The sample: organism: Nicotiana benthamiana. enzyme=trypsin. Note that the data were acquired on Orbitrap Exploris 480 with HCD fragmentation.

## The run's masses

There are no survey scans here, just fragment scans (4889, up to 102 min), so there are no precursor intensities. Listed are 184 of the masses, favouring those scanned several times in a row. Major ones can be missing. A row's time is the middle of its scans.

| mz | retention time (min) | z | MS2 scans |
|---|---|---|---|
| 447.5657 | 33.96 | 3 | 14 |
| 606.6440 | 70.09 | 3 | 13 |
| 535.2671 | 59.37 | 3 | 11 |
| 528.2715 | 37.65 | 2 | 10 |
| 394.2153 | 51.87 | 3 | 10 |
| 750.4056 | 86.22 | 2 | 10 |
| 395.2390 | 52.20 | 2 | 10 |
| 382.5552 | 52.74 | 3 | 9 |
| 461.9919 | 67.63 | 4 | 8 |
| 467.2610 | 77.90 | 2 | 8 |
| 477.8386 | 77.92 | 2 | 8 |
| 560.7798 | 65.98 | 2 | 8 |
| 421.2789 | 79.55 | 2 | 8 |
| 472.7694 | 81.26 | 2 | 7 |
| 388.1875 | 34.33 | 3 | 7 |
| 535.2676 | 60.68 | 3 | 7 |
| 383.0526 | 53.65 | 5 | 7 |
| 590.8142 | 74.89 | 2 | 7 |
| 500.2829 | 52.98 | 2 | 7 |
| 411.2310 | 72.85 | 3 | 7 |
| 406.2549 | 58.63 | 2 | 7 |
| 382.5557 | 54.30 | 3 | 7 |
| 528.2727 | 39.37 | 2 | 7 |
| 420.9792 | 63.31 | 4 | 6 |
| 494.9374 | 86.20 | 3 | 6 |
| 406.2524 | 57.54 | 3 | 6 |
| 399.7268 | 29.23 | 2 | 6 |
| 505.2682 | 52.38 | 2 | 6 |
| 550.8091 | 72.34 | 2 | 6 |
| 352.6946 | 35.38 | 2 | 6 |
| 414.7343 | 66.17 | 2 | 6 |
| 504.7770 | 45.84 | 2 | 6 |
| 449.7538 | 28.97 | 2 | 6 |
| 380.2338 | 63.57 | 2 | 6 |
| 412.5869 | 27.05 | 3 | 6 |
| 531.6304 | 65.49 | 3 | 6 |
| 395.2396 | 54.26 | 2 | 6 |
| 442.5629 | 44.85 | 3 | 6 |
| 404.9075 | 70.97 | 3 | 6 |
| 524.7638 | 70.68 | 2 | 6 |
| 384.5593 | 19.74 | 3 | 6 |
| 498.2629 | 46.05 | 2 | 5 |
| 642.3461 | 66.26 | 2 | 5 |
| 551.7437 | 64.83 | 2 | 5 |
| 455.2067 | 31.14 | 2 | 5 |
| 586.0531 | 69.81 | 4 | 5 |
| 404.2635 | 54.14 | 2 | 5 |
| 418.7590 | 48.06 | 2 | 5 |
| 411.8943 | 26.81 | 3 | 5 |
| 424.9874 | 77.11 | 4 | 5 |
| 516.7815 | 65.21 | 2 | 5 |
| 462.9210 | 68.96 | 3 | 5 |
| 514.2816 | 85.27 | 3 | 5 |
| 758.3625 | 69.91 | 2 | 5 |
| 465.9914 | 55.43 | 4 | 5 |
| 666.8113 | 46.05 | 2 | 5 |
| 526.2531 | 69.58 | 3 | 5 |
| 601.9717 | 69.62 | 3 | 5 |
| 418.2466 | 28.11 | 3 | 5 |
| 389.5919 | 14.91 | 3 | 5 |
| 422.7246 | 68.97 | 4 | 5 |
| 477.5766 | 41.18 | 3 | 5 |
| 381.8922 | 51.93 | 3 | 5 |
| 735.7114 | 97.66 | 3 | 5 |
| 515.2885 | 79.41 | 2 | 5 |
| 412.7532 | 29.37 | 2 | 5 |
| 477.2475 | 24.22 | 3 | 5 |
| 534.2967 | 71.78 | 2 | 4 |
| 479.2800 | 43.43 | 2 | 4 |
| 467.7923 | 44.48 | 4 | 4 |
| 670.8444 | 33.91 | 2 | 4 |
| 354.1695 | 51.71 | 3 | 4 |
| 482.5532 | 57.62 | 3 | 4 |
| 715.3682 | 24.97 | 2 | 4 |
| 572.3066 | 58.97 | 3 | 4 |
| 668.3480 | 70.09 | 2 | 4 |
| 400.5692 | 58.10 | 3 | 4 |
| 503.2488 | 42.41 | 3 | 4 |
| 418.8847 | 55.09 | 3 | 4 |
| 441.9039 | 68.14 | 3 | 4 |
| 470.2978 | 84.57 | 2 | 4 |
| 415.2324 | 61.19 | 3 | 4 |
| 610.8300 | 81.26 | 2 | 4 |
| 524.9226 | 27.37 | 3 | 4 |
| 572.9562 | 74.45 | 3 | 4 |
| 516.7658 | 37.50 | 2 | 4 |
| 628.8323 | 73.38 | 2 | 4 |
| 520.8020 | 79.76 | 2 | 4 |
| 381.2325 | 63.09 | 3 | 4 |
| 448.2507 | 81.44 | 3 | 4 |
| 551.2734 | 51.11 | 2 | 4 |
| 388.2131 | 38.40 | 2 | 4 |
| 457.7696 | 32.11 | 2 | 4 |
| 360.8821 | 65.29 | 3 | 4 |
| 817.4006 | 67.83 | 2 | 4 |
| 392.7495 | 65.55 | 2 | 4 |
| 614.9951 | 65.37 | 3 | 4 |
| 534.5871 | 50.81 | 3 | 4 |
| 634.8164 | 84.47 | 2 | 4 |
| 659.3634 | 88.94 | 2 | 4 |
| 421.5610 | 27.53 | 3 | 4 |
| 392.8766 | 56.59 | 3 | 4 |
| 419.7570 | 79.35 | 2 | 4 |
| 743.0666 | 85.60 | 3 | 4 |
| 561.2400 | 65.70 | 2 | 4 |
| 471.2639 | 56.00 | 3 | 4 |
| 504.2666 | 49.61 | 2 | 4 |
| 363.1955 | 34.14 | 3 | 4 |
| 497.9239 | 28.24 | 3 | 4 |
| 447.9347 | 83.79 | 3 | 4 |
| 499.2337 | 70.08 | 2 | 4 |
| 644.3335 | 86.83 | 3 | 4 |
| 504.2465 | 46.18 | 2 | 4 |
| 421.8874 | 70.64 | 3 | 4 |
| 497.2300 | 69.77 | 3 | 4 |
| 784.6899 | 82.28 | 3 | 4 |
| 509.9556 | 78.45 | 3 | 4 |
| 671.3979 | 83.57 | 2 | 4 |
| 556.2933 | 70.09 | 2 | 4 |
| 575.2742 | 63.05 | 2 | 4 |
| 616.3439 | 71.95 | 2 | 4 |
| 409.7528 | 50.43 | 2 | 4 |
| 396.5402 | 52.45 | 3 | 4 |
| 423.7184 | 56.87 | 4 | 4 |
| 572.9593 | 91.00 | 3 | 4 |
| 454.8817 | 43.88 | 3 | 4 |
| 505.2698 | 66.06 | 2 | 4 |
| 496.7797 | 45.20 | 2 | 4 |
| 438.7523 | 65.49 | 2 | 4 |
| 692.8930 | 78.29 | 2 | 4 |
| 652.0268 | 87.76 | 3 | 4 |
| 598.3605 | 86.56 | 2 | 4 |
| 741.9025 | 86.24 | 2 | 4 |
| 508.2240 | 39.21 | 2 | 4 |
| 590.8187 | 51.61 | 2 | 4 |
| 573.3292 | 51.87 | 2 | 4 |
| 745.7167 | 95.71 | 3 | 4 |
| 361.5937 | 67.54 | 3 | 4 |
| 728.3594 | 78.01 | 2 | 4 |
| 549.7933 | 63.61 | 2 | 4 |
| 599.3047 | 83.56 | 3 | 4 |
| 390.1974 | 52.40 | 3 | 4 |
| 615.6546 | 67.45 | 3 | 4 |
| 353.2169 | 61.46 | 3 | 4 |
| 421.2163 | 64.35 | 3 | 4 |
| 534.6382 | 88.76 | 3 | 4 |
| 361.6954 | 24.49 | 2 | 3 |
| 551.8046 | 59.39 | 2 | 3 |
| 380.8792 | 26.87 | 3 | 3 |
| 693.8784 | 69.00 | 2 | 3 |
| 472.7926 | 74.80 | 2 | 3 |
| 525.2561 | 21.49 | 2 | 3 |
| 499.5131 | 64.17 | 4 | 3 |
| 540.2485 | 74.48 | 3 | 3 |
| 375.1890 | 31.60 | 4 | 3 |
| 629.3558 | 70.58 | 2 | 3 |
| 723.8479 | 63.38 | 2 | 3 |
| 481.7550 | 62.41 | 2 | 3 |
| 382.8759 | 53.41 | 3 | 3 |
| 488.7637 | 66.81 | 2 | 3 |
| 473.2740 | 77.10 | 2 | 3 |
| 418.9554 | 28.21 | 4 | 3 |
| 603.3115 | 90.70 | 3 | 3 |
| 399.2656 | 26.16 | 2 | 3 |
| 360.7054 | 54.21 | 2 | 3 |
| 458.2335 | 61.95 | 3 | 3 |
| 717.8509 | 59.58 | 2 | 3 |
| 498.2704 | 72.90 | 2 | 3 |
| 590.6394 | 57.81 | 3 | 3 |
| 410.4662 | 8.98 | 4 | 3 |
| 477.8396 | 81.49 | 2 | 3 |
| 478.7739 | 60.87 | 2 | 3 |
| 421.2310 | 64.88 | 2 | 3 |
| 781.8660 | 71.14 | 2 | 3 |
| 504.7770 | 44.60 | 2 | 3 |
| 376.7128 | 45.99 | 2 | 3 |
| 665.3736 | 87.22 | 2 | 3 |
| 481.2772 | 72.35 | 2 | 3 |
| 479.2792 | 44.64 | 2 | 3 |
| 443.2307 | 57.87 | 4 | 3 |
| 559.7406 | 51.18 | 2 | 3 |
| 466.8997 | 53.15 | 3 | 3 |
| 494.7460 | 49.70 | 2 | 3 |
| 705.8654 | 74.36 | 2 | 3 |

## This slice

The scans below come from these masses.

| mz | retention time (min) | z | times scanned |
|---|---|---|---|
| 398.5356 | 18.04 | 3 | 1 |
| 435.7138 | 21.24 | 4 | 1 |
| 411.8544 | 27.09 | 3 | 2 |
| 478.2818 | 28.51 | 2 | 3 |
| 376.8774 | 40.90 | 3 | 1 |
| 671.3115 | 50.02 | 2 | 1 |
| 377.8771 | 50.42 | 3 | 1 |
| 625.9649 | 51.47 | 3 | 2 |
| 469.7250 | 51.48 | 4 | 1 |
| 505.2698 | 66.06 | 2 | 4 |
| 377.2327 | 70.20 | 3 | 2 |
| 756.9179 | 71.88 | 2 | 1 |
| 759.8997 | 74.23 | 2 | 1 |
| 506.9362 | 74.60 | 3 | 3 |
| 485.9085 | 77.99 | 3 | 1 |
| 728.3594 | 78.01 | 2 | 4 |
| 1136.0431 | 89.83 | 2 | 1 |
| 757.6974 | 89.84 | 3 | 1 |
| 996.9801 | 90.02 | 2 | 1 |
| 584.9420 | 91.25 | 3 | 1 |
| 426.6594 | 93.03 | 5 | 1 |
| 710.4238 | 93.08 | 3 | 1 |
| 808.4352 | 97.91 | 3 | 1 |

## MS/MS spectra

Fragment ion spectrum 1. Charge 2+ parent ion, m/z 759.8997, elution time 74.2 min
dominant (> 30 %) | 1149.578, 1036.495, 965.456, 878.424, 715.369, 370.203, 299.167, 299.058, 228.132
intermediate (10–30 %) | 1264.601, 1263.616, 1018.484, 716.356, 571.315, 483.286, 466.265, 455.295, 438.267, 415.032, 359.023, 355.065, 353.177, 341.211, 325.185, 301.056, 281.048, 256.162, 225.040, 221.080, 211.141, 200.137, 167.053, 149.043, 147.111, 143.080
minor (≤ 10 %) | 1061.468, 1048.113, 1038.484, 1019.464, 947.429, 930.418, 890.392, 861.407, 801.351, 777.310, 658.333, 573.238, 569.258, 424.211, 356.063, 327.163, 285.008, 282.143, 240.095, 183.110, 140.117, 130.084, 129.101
Labelled peaks:
m/z 147.111: y1
m/z 571.315: y5
m/z 715.369: y7
m/z 878.424: y8
m/z 965.456: y9
m/z 1036.495: y10
m/z 1149.578: y11
m/z 1263.616: y12
m/z 143.080: b2
m/z 256.162: b3
m/z 370.203: b4
m/z 483.286: b5
m/z 129.101: y1-18
m/z 130.084: y1-17
m/z 861.407: y8-17
m/z 1019.464: y10-17
m/z 353.177: b4-17
m/z 466.265: b5-17
m/z 455.295: a5
m/z 200.137: internal-LN-28
m/z 228.132: internal-LN
m/z 299.167: internal-ALN
m/z 341.211: internal-LNL
Peptide call: AALNLASYGSSHSLK
Conf.: firm

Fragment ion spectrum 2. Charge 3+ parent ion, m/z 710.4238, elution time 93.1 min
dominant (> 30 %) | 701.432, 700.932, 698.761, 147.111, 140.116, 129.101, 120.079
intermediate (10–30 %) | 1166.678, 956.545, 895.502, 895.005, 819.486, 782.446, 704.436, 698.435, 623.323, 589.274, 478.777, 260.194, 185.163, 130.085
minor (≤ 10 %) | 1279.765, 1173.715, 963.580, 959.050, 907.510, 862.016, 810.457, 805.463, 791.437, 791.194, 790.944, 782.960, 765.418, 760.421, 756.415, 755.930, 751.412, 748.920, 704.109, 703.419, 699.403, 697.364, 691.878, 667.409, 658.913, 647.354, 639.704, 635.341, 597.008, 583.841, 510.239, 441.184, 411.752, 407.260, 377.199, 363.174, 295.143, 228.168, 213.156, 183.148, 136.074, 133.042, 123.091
Labelled peaks:
m/z 147.111: y1
m/z 260.194: y2
m/z 407.260: y3
m/z 819.486: y7
m/z 956.545: y8
m/z 478.777: y8^2
m/z 1166.678: y10
m/z 583.841: y10^2
m/z 1279.765: y11
m/z 782.446: y13^2
m/z 895.005: y15^2
m/z 959.050: y16^2
m/z 639.704: y16^3
m/z 213.156: b2
m/z 703.419: b6
m/z 963.580: b8
m/z 1173.715: b10
m/z 748.920: b13^2
m/z 805.463: b14^2
m/z 129.101: y1-18
m/z 130.085: y1-17
m/z 185.163: a2
m/z 363.174: internal-PQH
m/z 510.239: internal-PQHF
m/z 623.323: internal-PQHFL
m/z 120.079: immonium F
m/z 895.502: y15^2 isotope
Peptide call: IVKPQHFLPIHGELLFLK
Conf.: firm

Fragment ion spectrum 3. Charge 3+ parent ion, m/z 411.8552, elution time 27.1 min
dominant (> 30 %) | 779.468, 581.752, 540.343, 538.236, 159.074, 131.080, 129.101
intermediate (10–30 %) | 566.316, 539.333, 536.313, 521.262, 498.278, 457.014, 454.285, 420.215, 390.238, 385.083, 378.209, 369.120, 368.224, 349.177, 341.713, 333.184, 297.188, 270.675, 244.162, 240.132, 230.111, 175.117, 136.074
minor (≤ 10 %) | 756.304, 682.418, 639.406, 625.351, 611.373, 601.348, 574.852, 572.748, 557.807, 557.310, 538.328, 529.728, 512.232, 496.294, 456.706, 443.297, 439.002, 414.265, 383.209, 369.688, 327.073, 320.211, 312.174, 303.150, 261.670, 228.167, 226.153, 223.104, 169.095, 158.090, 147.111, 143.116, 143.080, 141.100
Labelled peaks:
m/z 175.117: y1
m/z 349.177: y3
m/z 756.304: y6
m/z 456.706: y7^2
m/z 538.236: y8^2
m/z 581.752: y9^2
m/z 159.074: b2
m/z 158.090: y1-17
m/z 529.728: y8-17^2
m/z 572.748: y9-18^2
m/z 131.080: a2
m/z 136.074: immonium Y
Peptide call: ASYRDEYSSR
Conf.: firm

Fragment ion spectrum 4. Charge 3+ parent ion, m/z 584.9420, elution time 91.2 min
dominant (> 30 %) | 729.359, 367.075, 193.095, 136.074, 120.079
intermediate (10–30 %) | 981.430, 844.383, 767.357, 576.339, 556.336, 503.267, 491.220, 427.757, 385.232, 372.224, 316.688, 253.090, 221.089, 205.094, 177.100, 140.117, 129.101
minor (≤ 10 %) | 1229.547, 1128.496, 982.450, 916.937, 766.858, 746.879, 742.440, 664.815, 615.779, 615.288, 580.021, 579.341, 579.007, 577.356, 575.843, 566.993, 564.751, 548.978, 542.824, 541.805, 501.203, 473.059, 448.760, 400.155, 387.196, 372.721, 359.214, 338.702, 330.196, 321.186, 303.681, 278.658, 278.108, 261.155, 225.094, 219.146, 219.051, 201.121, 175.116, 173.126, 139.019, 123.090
Labelled peaks:
m/z 175.116: y1
m/z 503.267: y4
m/z 729.359: y6
m/z 844.383: y7
m/z 981.430: y8
m/z 491.220: y8^2
m/z 1128.496: y9
m/z 564.751: y9^2
m/z 1229.547: y10
m/z 615.288: y10^2
m/z 664.815: y11^2
m/z 766.858: y13^2
m/z 221.089: b2
m/z 278.108: b3
m/z 193.095: a2
m/z 173.126: internal-VT-28
m/z 177.100: internal-GF-28
m/z 201.121: internal-VT
m/z 205.094: internal-GF
m/z 225.094: internal-HD-28
m/z 253.090: internal-HD
m/z 400.155: internal-FHD
m/z 501.203: internal-TFHD
m/z 120.079: immonium F
m/z 136.074: immonium Y
m/z 767.357: y13^2 isotope
Peptide call: GYGFVTFHDPEAAWR
Conf.: firm

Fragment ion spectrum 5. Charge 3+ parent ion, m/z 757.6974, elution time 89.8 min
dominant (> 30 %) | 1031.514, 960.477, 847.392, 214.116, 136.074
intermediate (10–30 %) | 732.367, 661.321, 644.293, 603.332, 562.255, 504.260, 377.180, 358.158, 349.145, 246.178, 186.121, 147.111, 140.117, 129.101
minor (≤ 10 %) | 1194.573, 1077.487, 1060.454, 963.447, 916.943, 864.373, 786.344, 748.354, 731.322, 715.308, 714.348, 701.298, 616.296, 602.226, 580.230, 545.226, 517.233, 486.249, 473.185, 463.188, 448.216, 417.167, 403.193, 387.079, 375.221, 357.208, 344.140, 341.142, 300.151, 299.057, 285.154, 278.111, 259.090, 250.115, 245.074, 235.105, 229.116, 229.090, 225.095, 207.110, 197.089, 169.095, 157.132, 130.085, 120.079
Labelled peaks:
m/z 147.111: y1
m/z 246.178: y2
m/z 375.221: y3
m/z 504.260: y4
m/z 603.332: y5
m/z 732.367: y6
m/z 847.392: y7
m/z 960.477: y8
m/z 1031.514: y9
m/z 1194.573: y10
m/z 214.116: b2
m/z 377.180: b3
m/z 448.216: b4
m/z 562.255: b5
m/z 661.321: b6
m/z 748.354: b7
m/z 963.447: b9
m/z 1077.487: b10
m/z 129.101: y1-18
m/z 130.085: y1-17
m/z 357.208: y3-18
m/z 486.249: y4-18
m/z 714.348: y6-18
m/z 197.089: b2-17
m/z 545.226: b5-17
m/z 644.293: b6-17
m/z 731.322: b7-17
m/z 1060.454: b10-17
m/z 186.121: a2
m/z 207.110: internal-YA-28
m/z 229.090: internal-NN
m/z 229.116: internal-LD
m/z 235.105: internal-YA
m/z 245.074: internal-DE
m/z 250.115: internal-NY-28
m/z 259.090: internal-EE
m/z 278.111: internal-NY
m/z 285.154: internal-ANV
m/z 300.151: internal-ALD
m/z 344.140: internal-DEV
m/z 349.145: internal-NYA
m/z 358.158: internal-LDE
m/z 417.167: internal-STNN
m/z 463.188: internal-NYAN
m/z 473.185: internal-DEVE
m/z 136.074: immonium Y
Peptide call: VNYANVSTNNYALDEVEEVK
Conf.: firm

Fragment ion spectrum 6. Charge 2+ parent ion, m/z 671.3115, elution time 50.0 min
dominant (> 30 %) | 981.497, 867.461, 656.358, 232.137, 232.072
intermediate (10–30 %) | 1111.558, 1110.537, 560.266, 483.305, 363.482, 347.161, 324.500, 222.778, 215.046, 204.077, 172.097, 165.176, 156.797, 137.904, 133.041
Labelled peaks:
m/z 232.137: y2
m/z 347.161: y3
m/z 656.358: y6
m/z 867.461: y8
m/z 981.497: y9
m/z 1110.537: y10
m/z 232.072: b2
m/z 204.077: a2
m/z 133.041: immonium C(cam)
Peptide call: AC(+57.02)ENPNPVIDGR
Conf.: good

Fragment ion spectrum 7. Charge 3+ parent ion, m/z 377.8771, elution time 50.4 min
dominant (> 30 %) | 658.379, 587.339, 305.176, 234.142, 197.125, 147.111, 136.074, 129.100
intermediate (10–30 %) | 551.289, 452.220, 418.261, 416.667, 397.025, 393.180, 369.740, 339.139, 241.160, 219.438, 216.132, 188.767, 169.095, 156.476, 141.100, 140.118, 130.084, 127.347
Labelled peaks:
m/z 147.111: y1
m/z 234.142: y2
m/z 305.176: y3
m/z 418.261: y4
m/z 339.139: b3
m/z 452.220: b4
m/z 551.289: b5
m/z 129.100: y1-18
m/z 130.084: y1-17
m/z 216.132: y2-18
m/z 136.074: immonium Y
Peptide call: NSHIVYLASK
Conf.: firm

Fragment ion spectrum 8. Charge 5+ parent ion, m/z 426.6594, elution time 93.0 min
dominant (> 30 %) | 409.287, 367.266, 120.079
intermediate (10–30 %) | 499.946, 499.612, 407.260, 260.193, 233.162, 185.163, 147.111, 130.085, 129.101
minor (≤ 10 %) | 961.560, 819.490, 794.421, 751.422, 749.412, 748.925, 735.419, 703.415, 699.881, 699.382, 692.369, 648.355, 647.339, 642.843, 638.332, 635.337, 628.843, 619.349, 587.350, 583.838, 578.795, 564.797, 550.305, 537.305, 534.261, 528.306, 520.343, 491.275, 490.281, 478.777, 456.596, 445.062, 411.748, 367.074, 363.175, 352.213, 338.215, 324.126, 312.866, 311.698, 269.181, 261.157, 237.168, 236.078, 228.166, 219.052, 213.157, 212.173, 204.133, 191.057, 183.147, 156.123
Same neutral mass as scan 2, at another charge and at about the same time. The peaks in common include scan 2's b2, b6, y1, y2, y3, y7, y8^2 and y10^2.
Labelled peaks:
m/z 147.111: y1
m/z 260.193: y2
m/z 407.260: y3
m/z 204.133: y3^2
m/z 520.343: y4
m/z 819.490: y7
m/z 478.777: y8^2
m/z 583.838: y10^2
m/z 213.157: b2
m/z 703.415: b6
m/z 352.213: b6^2
m/z 587.350: b10^2
m/z 456.596: b12^3
m/z 499.612: b13^3
m/z 537.305: b14^3
m/z 129.101: y1-18
m/z 130.085: y1-17
m/z 185.163: a2
m/z 324.126: internal-HGE
m/z 363.175: internal-PQH
m/z 534.261: internal-PIHGE
m/z 647.339: internal-PIHGEL
m/z 120.079: immonium F
m/z 499.946: b13^3 isotope
Peptide call: IVKPQHFLPIHGELLFLK
Conf.: firm

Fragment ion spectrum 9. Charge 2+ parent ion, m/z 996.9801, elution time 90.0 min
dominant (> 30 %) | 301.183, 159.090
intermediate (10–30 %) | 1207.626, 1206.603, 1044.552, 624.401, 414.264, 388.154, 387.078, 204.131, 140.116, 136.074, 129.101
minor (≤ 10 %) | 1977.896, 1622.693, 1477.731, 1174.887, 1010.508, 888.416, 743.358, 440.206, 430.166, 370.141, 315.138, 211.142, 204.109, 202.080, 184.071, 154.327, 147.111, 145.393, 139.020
Labelled peaks:
m/z 147.111: y1
m/z 204.131: y2
m/z 301.183: y3
m/z 414.264: y4
m/z 624.401: y6
m/z 1206.603: y11
m/z 1477.731: y14
m/z 202.080: b2
m/z 388.154: b3
m/z 129.101: y1-18
m/z 184.071: b2-18
m/z 370.141: b3-18
m/z 211.142: internal-PI
m/z 430.166: internal-WQD
m/z 136.074: immonium Y
m/z 159.090: immonium W
Peptide call: NSWQDGVYGTTC(+57.02)PILPGK
Conf.: firm

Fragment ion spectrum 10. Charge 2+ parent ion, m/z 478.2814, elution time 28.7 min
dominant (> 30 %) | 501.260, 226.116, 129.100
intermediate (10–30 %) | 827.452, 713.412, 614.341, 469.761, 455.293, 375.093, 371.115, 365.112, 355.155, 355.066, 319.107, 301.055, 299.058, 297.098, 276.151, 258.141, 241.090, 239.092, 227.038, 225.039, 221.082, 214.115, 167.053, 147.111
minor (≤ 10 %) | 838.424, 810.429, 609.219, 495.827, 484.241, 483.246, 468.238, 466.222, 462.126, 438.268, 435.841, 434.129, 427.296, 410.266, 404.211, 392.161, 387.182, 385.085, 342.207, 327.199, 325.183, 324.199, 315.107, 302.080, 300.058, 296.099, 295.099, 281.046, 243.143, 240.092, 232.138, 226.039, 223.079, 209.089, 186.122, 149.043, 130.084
Labelled peaks:
m/z 147.111: y1
m/z 276.151: y2
m/z 404.211: y3
m/z 501.260: y4
m/z 614.341: y5
m/z 713.412: y6
m/z 827.452: y7
m/z 243.143: b2
m/z 342.207: b3
m/z 455.293: b4
m/z 129.100: y1-18
m/z 130.084: y1-17
m/z 258.141: y2-18
m/z 387.182: y3-17
m/z 483.246: y4-18
m/z 484.241: y4-17
m/z 810.429: y7-17
m/z 226.116: b2-17
m/z 324.199: b3-18
m/z 325.183: b3-17
m/z 438.268: b4-17
m/z 427.296: a4
m/z 469.761: precursor-17^2
m/z 327.199: internal-NVL
m/z 355.155: internal-PQE
m/z 468.238: internal-LPQE
Peptide call: KNVLPQEK
Conf.: firm

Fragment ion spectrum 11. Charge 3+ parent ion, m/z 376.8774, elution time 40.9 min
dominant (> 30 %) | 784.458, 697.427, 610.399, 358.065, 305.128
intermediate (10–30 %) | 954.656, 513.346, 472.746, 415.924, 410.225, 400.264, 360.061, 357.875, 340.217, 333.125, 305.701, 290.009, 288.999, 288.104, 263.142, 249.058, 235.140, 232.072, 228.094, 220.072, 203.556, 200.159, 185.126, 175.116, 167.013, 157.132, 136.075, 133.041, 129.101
Labelled peaks:
m/z 400.264: y3
m/z 513.346: y4
m/z 610.399: y5
m/z 305.701: y5^2
m/z 697.427: y6
m/z 784.458: y7
m/z 472.746: y8^2
m/z 185.126: b2
m/z 129.101: y1-18
m/z 157.132: a2
m/z 232.072: internal-AC(+57.02)
m/z 133.041: immonium C(cam)
Peptide call: IAC(+57.02)SSPLRPK
Conf.: firm

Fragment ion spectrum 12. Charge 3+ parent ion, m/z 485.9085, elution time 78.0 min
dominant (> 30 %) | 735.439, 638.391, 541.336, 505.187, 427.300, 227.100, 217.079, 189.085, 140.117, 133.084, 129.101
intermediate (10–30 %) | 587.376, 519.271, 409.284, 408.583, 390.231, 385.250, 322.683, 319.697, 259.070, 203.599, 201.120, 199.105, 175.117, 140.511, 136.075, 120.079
Labelled peaks:
m/z 175.117: y1
m/z 541.336: y5
m/z 638.391: y6
m/z 319.697: y6^2
m/z 735.439: y7
m/z 217.079: b2
m/z 189.085: a2
m/z 505.187: internal-PEYD
m/z 136.075: immonium Y
Peptide call: SEPEYDPPPVGLR
Conf.: good

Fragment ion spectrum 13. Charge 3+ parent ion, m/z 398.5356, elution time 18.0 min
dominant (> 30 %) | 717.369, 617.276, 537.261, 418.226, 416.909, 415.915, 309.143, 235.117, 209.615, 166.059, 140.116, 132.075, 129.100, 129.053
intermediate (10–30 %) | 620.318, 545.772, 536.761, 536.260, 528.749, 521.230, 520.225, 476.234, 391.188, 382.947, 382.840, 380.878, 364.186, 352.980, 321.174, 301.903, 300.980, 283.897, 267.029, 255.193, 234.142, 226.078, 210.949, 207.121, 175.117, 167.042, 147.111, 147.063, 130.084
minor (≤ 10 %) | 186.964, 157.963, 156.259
Labelled peaks:
m/z 147.111: y1
m/z 234.142: y2
m/z 321.174: y3
m/z 418.226: y4
m/z 209.615: y4^2
m/z 620.318: y6
m/z 717.369: y7
m/z 129.100: y1-18
m/z 130.084: y1-17
m/z 226.078: b2-17
Peptide call: NQPHPTTPSSK
Conf.: firm

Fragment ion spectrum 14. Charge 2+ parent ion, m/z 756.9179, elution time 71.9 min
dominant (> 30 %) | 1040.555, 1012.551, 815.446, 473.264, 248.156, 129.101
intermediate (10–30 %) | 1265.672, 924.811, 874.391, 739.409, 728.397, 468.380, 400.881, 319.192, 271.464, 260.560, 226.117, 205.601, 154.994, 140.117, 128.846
Labelled peaks:
m/z 248.156: y2
m/z 319.192: y3
m/z 473.264: y5
m/z 815.446: b7
m/z 1040.555: b9
m/z 1265.672: b12
m/z 129.101: y1-18
m/z 1012.551: a9
m/z 226.117: internal-PQ
Peptide call: FRLNNLGPQPGATK
Conf.: good

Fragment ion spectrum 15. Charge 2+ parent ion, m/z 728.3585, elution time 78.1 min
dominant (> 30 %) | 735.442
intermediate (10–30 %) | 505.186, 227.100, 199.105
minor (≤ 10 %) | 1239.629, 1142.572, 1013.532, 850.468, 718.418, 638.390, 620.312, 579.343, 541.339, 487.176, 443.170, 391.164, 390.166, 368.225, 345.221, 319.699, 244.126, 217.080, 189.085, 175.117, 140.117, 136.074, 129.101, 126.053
Same neutral mass as scan 12, in a different charge state and at about the same time. The peaks in common include scan 12's b2, y1, y5, y6, y6^2 and y7.
Labelled peaks:
m/z 175.117: y1
m/z 345.221: y3
m/z 541.339: y5
m/z 638.390: y6
m/z 319.699: y6^2
m/z 735.442: y7
m/z 368.225: y7^2
m/z 850.468: y8
m/z 1013.532: y9
m/z 1142.572: y10
m/z 1239.629: y11
m/z 620.312: y11^2
m/z 217.080: b2
m/z 443.170: b4
m/z 718.418: y7-17
m/z 189.085: a2
m/z 199.105: internal-EP-28
m/z 227.100: internal-EP
m/z 505.186: internal-PEYD
m/z 136.074: immonium Y
Peptide call: SEPEYDPPPVGLR
Conf.: firm

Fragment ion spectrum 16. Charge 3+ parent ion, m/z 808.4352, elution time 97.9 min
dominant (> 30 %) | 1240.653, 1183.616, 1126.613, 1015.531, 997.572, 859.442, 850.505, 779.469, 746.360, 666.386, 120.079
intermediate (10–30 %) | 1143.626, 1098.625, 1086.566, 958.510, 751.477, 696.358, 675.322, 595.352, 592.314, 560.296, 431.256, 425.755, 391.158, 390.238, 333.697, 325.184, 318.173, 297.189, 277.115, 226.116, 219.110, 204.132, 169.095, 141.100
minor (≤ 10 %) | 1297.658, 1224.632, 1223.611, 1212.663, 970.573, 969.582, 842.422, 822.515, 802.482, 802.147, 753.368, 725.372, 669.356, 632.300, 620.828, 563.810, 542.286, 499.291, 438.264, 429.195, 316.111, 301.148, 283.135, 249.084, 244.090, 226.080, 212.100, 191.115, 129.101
Labelled peaks:
m/z 204.132: y2
m/z 318.173: y3
m/z 431.256: y4
m/z 560.296: y5
m/z 675.322: y6
m/z 746.360: y7
m/z 859.442: y8
m/z 958.510: y9
m/z 1015.531: y10
m/z 1086.566: y11
m/z 1183.616: y12
m/z 592.314: y12^2
m/z 1297.658: y13
m/z 595.352: b5
m/z 666.386: b6
m/z 333.697: b6^2
m/z 779.469: b7
m/z 390.238: b7^2
m/z 850.505: b8
m/z 425.755: b8^2
m/z 997.572: b9
m/z 499.291: b9^2
m/z 1126.613: b10
m/z 563.810: b10^2
m/z 1240.653: b11
m/z 620.828: b11^2
m/z 669.356: b12^2
m/z 129.101: y1-18
m/z 301.148: y3-17
m/z 542.286: y5-18
m/z 842.422: y8-17
m/z 325.184: b6-17^2
m/z 696.358: b13-17^2
m/z 751.477: a7
m/z 822.515: a8
m/z 969.582: a9
m/z 1098.625: a10
m/z 1212.663: a11
m/z 141.100: internal-PA-28
m/z 169.095: internal-PA
m/z 191.115: internal-AF-28
m/z 212.100: internal-NP
m/z 219.110: internal-AF
m/z 226.080: internal-EN-18
m/z 226.116: internal-PAG
m/z 244.090: internal-EN
m/z 277.115: internal-FE
m/z 283.135: internal-NPA
m/z 316.111: internal-ADE
m/z 391.158: internal-FEN
m/z 429.195: internal-LADE
m/z 438.264: internal-PAGVL
m/z 120.079: immonium F
Peptide call: RPEVIAIAFENPAGVLADEINGK
Conf.: firm

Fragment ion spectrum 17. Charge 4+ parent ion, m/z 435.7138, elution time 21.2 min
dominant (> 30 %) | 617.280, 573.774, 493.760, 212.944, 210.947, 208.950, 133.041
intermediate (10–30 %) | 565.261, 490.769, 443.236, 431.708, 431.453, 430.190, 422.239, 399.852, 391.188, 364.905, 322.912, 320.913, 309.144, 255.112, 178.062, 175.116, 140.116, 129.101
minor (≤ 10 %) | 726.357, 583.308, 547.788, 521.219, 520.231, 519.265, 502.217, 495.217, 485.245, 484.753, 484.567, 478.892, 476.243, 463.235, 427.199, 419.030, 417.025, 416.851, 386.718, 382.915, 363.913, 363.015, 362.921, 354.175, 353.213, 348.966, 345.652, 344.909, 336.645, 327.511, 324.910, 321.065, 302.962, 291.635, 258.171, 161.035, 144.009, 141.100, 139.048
Labelled peaks:
m/z 175.116: y1
m/z 258.171: y4^2
m/z 386.718: y6^2
m/z 422.239: y7^2
m/z 490.769: y8^2
m/z 327.511: y8^3
m/z 547.788: y9^2
m/z 583.308: y10^2
m/z 726.357: y13^2
m/z 484.567: y13^3
m/z 133.041: a1
m/z 431.453: precursor-17^4
m/z 431.708: precursor-17^4 isotope
Peptide call: C(+57.02)KDGNANHAQEALRR
Conf.: good

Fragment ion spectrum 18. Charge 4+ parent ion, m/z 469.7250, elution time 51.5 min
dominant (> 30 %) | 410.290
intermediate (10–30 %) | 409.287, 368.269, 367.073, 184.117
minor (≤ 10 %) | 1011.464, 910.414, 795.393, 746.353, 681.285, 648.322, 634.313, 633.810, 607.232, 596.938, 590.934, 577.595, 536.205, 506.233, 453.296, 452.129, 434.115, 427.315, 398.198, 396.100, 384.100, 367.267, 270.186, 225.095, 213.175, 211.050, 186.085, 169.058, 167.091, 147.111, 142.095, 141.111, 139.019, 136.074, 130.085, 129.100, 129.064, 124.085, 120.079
Labelled peaks:
m/z 147.111: y1
m/z 648.322: y5
m/z 795.393: y6
m/z 398.198: y6^2
m/z 910.414: y7
m/z 1011.464: y8
m/z 506.233: y8^2
m/z 633.810: y11^2
m/z 129.064: b2
m/z 681.285: b7
m/z 129.100: y1-18
m/z 130.085: y1-17
m/z 120.079: immonium F
m/z 634.313: y11^2 isotope
Peptide call: AGQESHAAITDFDRTEK
Conf.: good

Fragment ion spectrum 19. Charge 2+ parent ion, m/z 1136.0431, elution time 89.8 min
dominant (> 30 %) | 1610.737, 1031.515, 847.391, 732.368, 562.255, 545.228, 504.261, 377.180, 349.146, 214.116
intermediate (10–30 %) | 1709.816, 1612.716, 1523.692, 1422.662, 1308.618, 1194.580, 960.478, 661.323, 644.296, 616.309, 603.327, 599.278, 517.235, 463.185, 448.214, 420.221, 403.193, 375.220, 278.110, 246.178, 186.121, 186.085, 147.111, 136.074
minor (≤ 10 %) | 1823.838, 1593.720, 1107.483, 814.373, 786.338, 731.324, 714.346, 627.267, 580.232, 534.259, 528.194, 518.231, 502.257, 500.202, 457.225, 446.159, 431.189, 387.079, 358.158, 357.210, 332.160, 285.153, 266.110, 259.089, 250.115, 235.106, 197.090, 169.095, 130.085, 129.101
Same neutral mass as scan 5, in a different charge state and at about the same time. The peaks in common include that scan's y3, y4, y5, y6, y7, y8, y9 and y10.
Labelled peaks:
m/z 147.111: y1
m/z 246.178: y2
m/z 375.220: y3
m/z 504.261: y4
m/z 603.327: y5
m/z 732.368: y6
m/z 847.391: y7
m/z 960.478: y8
m/z 1031.515: y9
m/z 1194.580: y10
m/z 1308.618: y11
m/z 1422.662: y12
m/z 1523.692: y13
m/z 1610.737: y14
m/z 1709.816: y15
m/z 1823.838: y16
m/z 214.116: b2
m/z 377.180: b3
m/z 448.214: b4
m/z 562.255: b5
m/z 661.323: b6
m/z 129.101: y1-18
m/z 130.085: y1-17
m/z 357.210: y3-18
m/z 1593.720: y14-17
m/z 197.090: b2-17
m/z 431.189: b4-17
m/z 545.228: b5-17
m/z 644.296: b6-17
m/z 731.324: b7-17
m/z 186.121: a2
m/z 420.221: a4
m/z 534.259: a5
m/z 186.085: internal-AN
m/z 235.106: internal-YA
m/z 250.115: internal-NY-28
m/z 259.089: internal-EE
m/z 278.110: internal-NY
m/z 285.153: internal-ANV
m/z 349.146: internal-NYA
m/z 358.158: internal-LDE
m/z 457.225: internal-LDEV
m/z 463.185: internal-NYAN
m/z 136.074: immonium Y
Peptide call: VNYANVSTNNYALDEVEEVK
Conf.: firm

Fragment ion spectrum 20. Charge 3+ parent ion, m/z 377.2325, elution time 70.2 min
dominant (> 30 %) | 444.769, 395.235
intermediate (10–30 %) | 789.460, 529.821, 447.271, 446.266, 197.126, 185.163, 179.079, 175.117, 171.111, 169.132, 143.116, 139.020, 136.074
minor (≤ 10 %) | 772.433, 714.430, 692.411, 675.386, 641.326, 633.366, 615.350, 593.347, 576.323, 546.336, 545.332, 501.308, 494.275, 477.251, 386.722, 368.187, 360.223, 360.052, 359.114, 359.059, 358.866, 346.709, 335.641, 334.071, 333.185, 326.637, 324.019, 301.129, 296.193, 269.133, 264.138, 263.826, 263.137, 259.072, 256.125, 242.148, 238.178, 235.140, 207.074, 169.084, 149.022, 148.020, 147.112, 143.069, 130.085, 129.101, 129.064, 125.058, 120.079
Labelled peaks:
m/z 175.117: y1
m/z 494.275: y3
m/z 593.347: y4
m/z 692.411: y5
m/z 346.709: y5^2
m/z 789.460: y6
m/z 395.235: y6^2
m/z 444.769: y7^2
m/z 501.308: y8^2
m/z 529.821: y9^2
m/z 129.064: b2
m/z 242.148: b3
m/z 477.251: y3-17
m/z 576.323: y4-17
m/z 675.386: y5-17
m/z 772.433: y6-17
m/z 386.722: y6-17^2
m/z 143.116: internal-GI-28
m/z 169.132: internal-VP-28
m/z 171.111: internal-GI
m/z 197.126: internal-VP
m/z 235.140: internal-VY-28
m/z 263.137: internal-VY
m/z 296.193: internal-VPV
m/z 615.350: internal-PVVYR
m/z 136.074: immonium Y
Peptide call: AGIVPVVYRR
Conf.: firm

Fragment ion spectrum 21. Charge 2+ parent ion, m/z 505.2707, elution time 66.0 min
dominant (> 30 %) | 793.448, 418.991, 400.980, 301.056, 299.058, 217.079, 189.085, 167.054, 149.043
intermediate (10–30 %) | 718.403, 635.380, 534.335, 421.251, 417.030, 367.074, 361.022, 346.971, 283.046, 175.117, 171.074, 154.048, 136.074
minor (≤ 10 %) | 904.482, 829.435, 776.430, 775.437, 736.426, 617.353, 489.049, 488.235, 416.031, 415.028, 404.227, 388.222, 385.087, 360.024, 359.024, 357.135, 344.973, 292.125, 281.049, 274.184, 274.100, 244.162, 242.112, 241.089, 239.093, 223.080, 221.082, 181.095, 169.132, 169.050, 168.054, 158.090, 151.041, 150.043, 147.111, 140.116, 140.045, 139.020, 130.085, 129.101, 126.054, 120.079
Labelled peaks:
m/z 175.117: y1
m/z 274.184: y2
m/z 421.251: y3
m/z 534.335: y4
m/z 635.380: y5
m/z 736.426: y6
m/z 793.448: y7
m/z 217.079: b2
m/z 274.100: b3
m/z 158.090: y1-17
m/z 404.227: y3-17
m/z 775.437: y7-18
m/z 388.222: y7-18^2
m/z 904.482: y8-18
m/z 357.135: b4-18
m/z 189.085: a2
m/z 120.079: immonium F
Peptide call: SEGTTIFVR
Conf.: firm

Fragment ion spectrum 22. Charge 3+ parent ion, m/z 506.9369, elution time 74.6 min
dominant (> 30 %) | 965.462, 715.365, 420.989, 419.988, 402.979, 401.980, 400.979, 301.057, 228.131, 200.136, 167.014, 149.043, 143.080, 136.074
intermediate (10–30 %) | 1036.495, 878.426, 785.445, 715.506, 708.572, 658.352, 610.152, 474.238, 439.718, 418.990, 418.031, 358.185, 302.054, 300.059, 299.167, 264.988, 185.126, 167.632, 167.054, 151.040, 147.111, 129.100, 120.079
The same neutral mass as scan 1, at another charge and at about the same time. The peaks in common include scan 1's b2, y1, y7, y8, y9 and y10.
Labelled peaks:
m/z 147.111: y1
m/z 658.352: y6
m/z 715.365: y7
m/z 358.185: y7^2
m/z 878.426: y8
m/z 439.718: y8^2
m/z 965.462: y9
m/z 1036.495: y10
m/z 143.080: b2
m/z 129.100: y1-18
m/z 299.167: internal-ALN
m/z 136.074: immonium Y
Peptide call: AALNLASYGSSHSLK
Conf.: firm

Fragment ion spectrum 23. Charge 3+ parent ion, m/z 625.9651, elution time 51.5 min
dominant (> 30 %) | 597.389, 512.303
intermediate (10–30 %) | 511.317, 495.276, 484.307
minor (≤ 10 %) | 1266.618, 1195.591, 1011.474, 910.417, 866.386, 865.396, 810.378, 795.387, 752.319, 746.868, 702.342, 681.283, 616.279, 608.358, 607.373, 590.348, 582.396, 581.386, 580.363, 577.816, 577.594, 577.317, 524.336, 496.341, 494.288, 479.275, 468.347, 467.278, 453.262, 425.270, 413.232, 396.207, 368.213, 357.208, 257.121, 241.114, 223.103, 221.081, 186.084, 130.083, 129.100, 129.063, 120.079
The same neutral mass as scan 18, in a different charge state and at about the same time. Recurring here: scan 18's b2, b7, y6, y7 and y8.
Labelled peaks:
m/z 795.387: y6
m/z 910.417: y7
m/z 1011.474: y8
m/z 1195.591: y10
m/z 1266.618: y11
m/z 702.342: y12^2
m/z 810.378: y14^2
m/z 129.063: b2
m/z 257.121: b3
m/z 681.283: b7
m/z 752.319: b8
m/z 865.396: b16^2
m/z 129.100: y1-18
m/z 130.083: y1-17
m/z 120.079: immonium F
Peptide call: AGQESHAAITDFDRTEK
Conf.: good

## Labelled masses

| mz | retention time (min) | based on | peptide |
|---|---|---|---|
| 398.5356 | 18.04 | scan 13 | NQPHPTTPSSK |
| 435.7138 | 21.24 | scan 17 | C(+57.02)KDGNANHAQEALRR |
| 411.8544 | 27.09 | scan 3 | ASYRDEYSSR |
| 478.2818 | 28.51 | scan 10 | KNVLPQEK |
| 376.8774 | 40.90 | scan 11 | IAC(+57.02)SSPLRPK |
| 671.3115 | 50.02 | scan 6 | AC(+57.02)ENPNPVIDGR |
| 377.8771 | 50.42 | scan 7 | NSHIVYLASK |
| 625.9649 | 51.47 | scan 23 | AGQESHAAITDFDRTEK |
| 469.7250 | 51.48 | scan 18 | AGQESHAAITDFDRTEK |
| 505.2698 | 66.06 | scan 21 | SEGTTIFVR |
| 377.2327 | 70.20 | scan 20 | AGIVPVVYRR |
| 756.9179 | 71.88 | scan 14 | FRLNNLGPQPGATK |
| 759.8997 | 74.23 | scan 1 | AALNLASYGSSHSLK |
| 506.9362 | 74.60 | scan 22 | AALNLASYGSSHSLK |
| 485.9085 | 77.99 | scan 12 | SEPEYDPPPVGLR |
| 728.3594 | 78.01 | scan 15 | SEPEYDPPPVGLR |
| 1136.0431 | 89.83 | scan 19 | VNYANVSTNNYALDEVEEVK |
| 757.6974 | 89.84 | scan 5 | VNYANVSTNNYALDEVEEVK |
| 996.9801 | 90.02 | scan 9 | NSWQDGVYGTTC(+57.02)PILPGK |
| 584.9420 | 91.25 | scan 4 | GYGFVTFHDPEAAWR |
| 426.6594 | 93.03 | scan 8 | IVKPQHFLPIHGELLFLK |
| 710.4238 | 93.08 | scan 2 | IVKPQHFLPIHGELLFLK |
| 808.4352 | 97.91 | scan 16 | RPEVIAIAFENPAGVLADEINGK |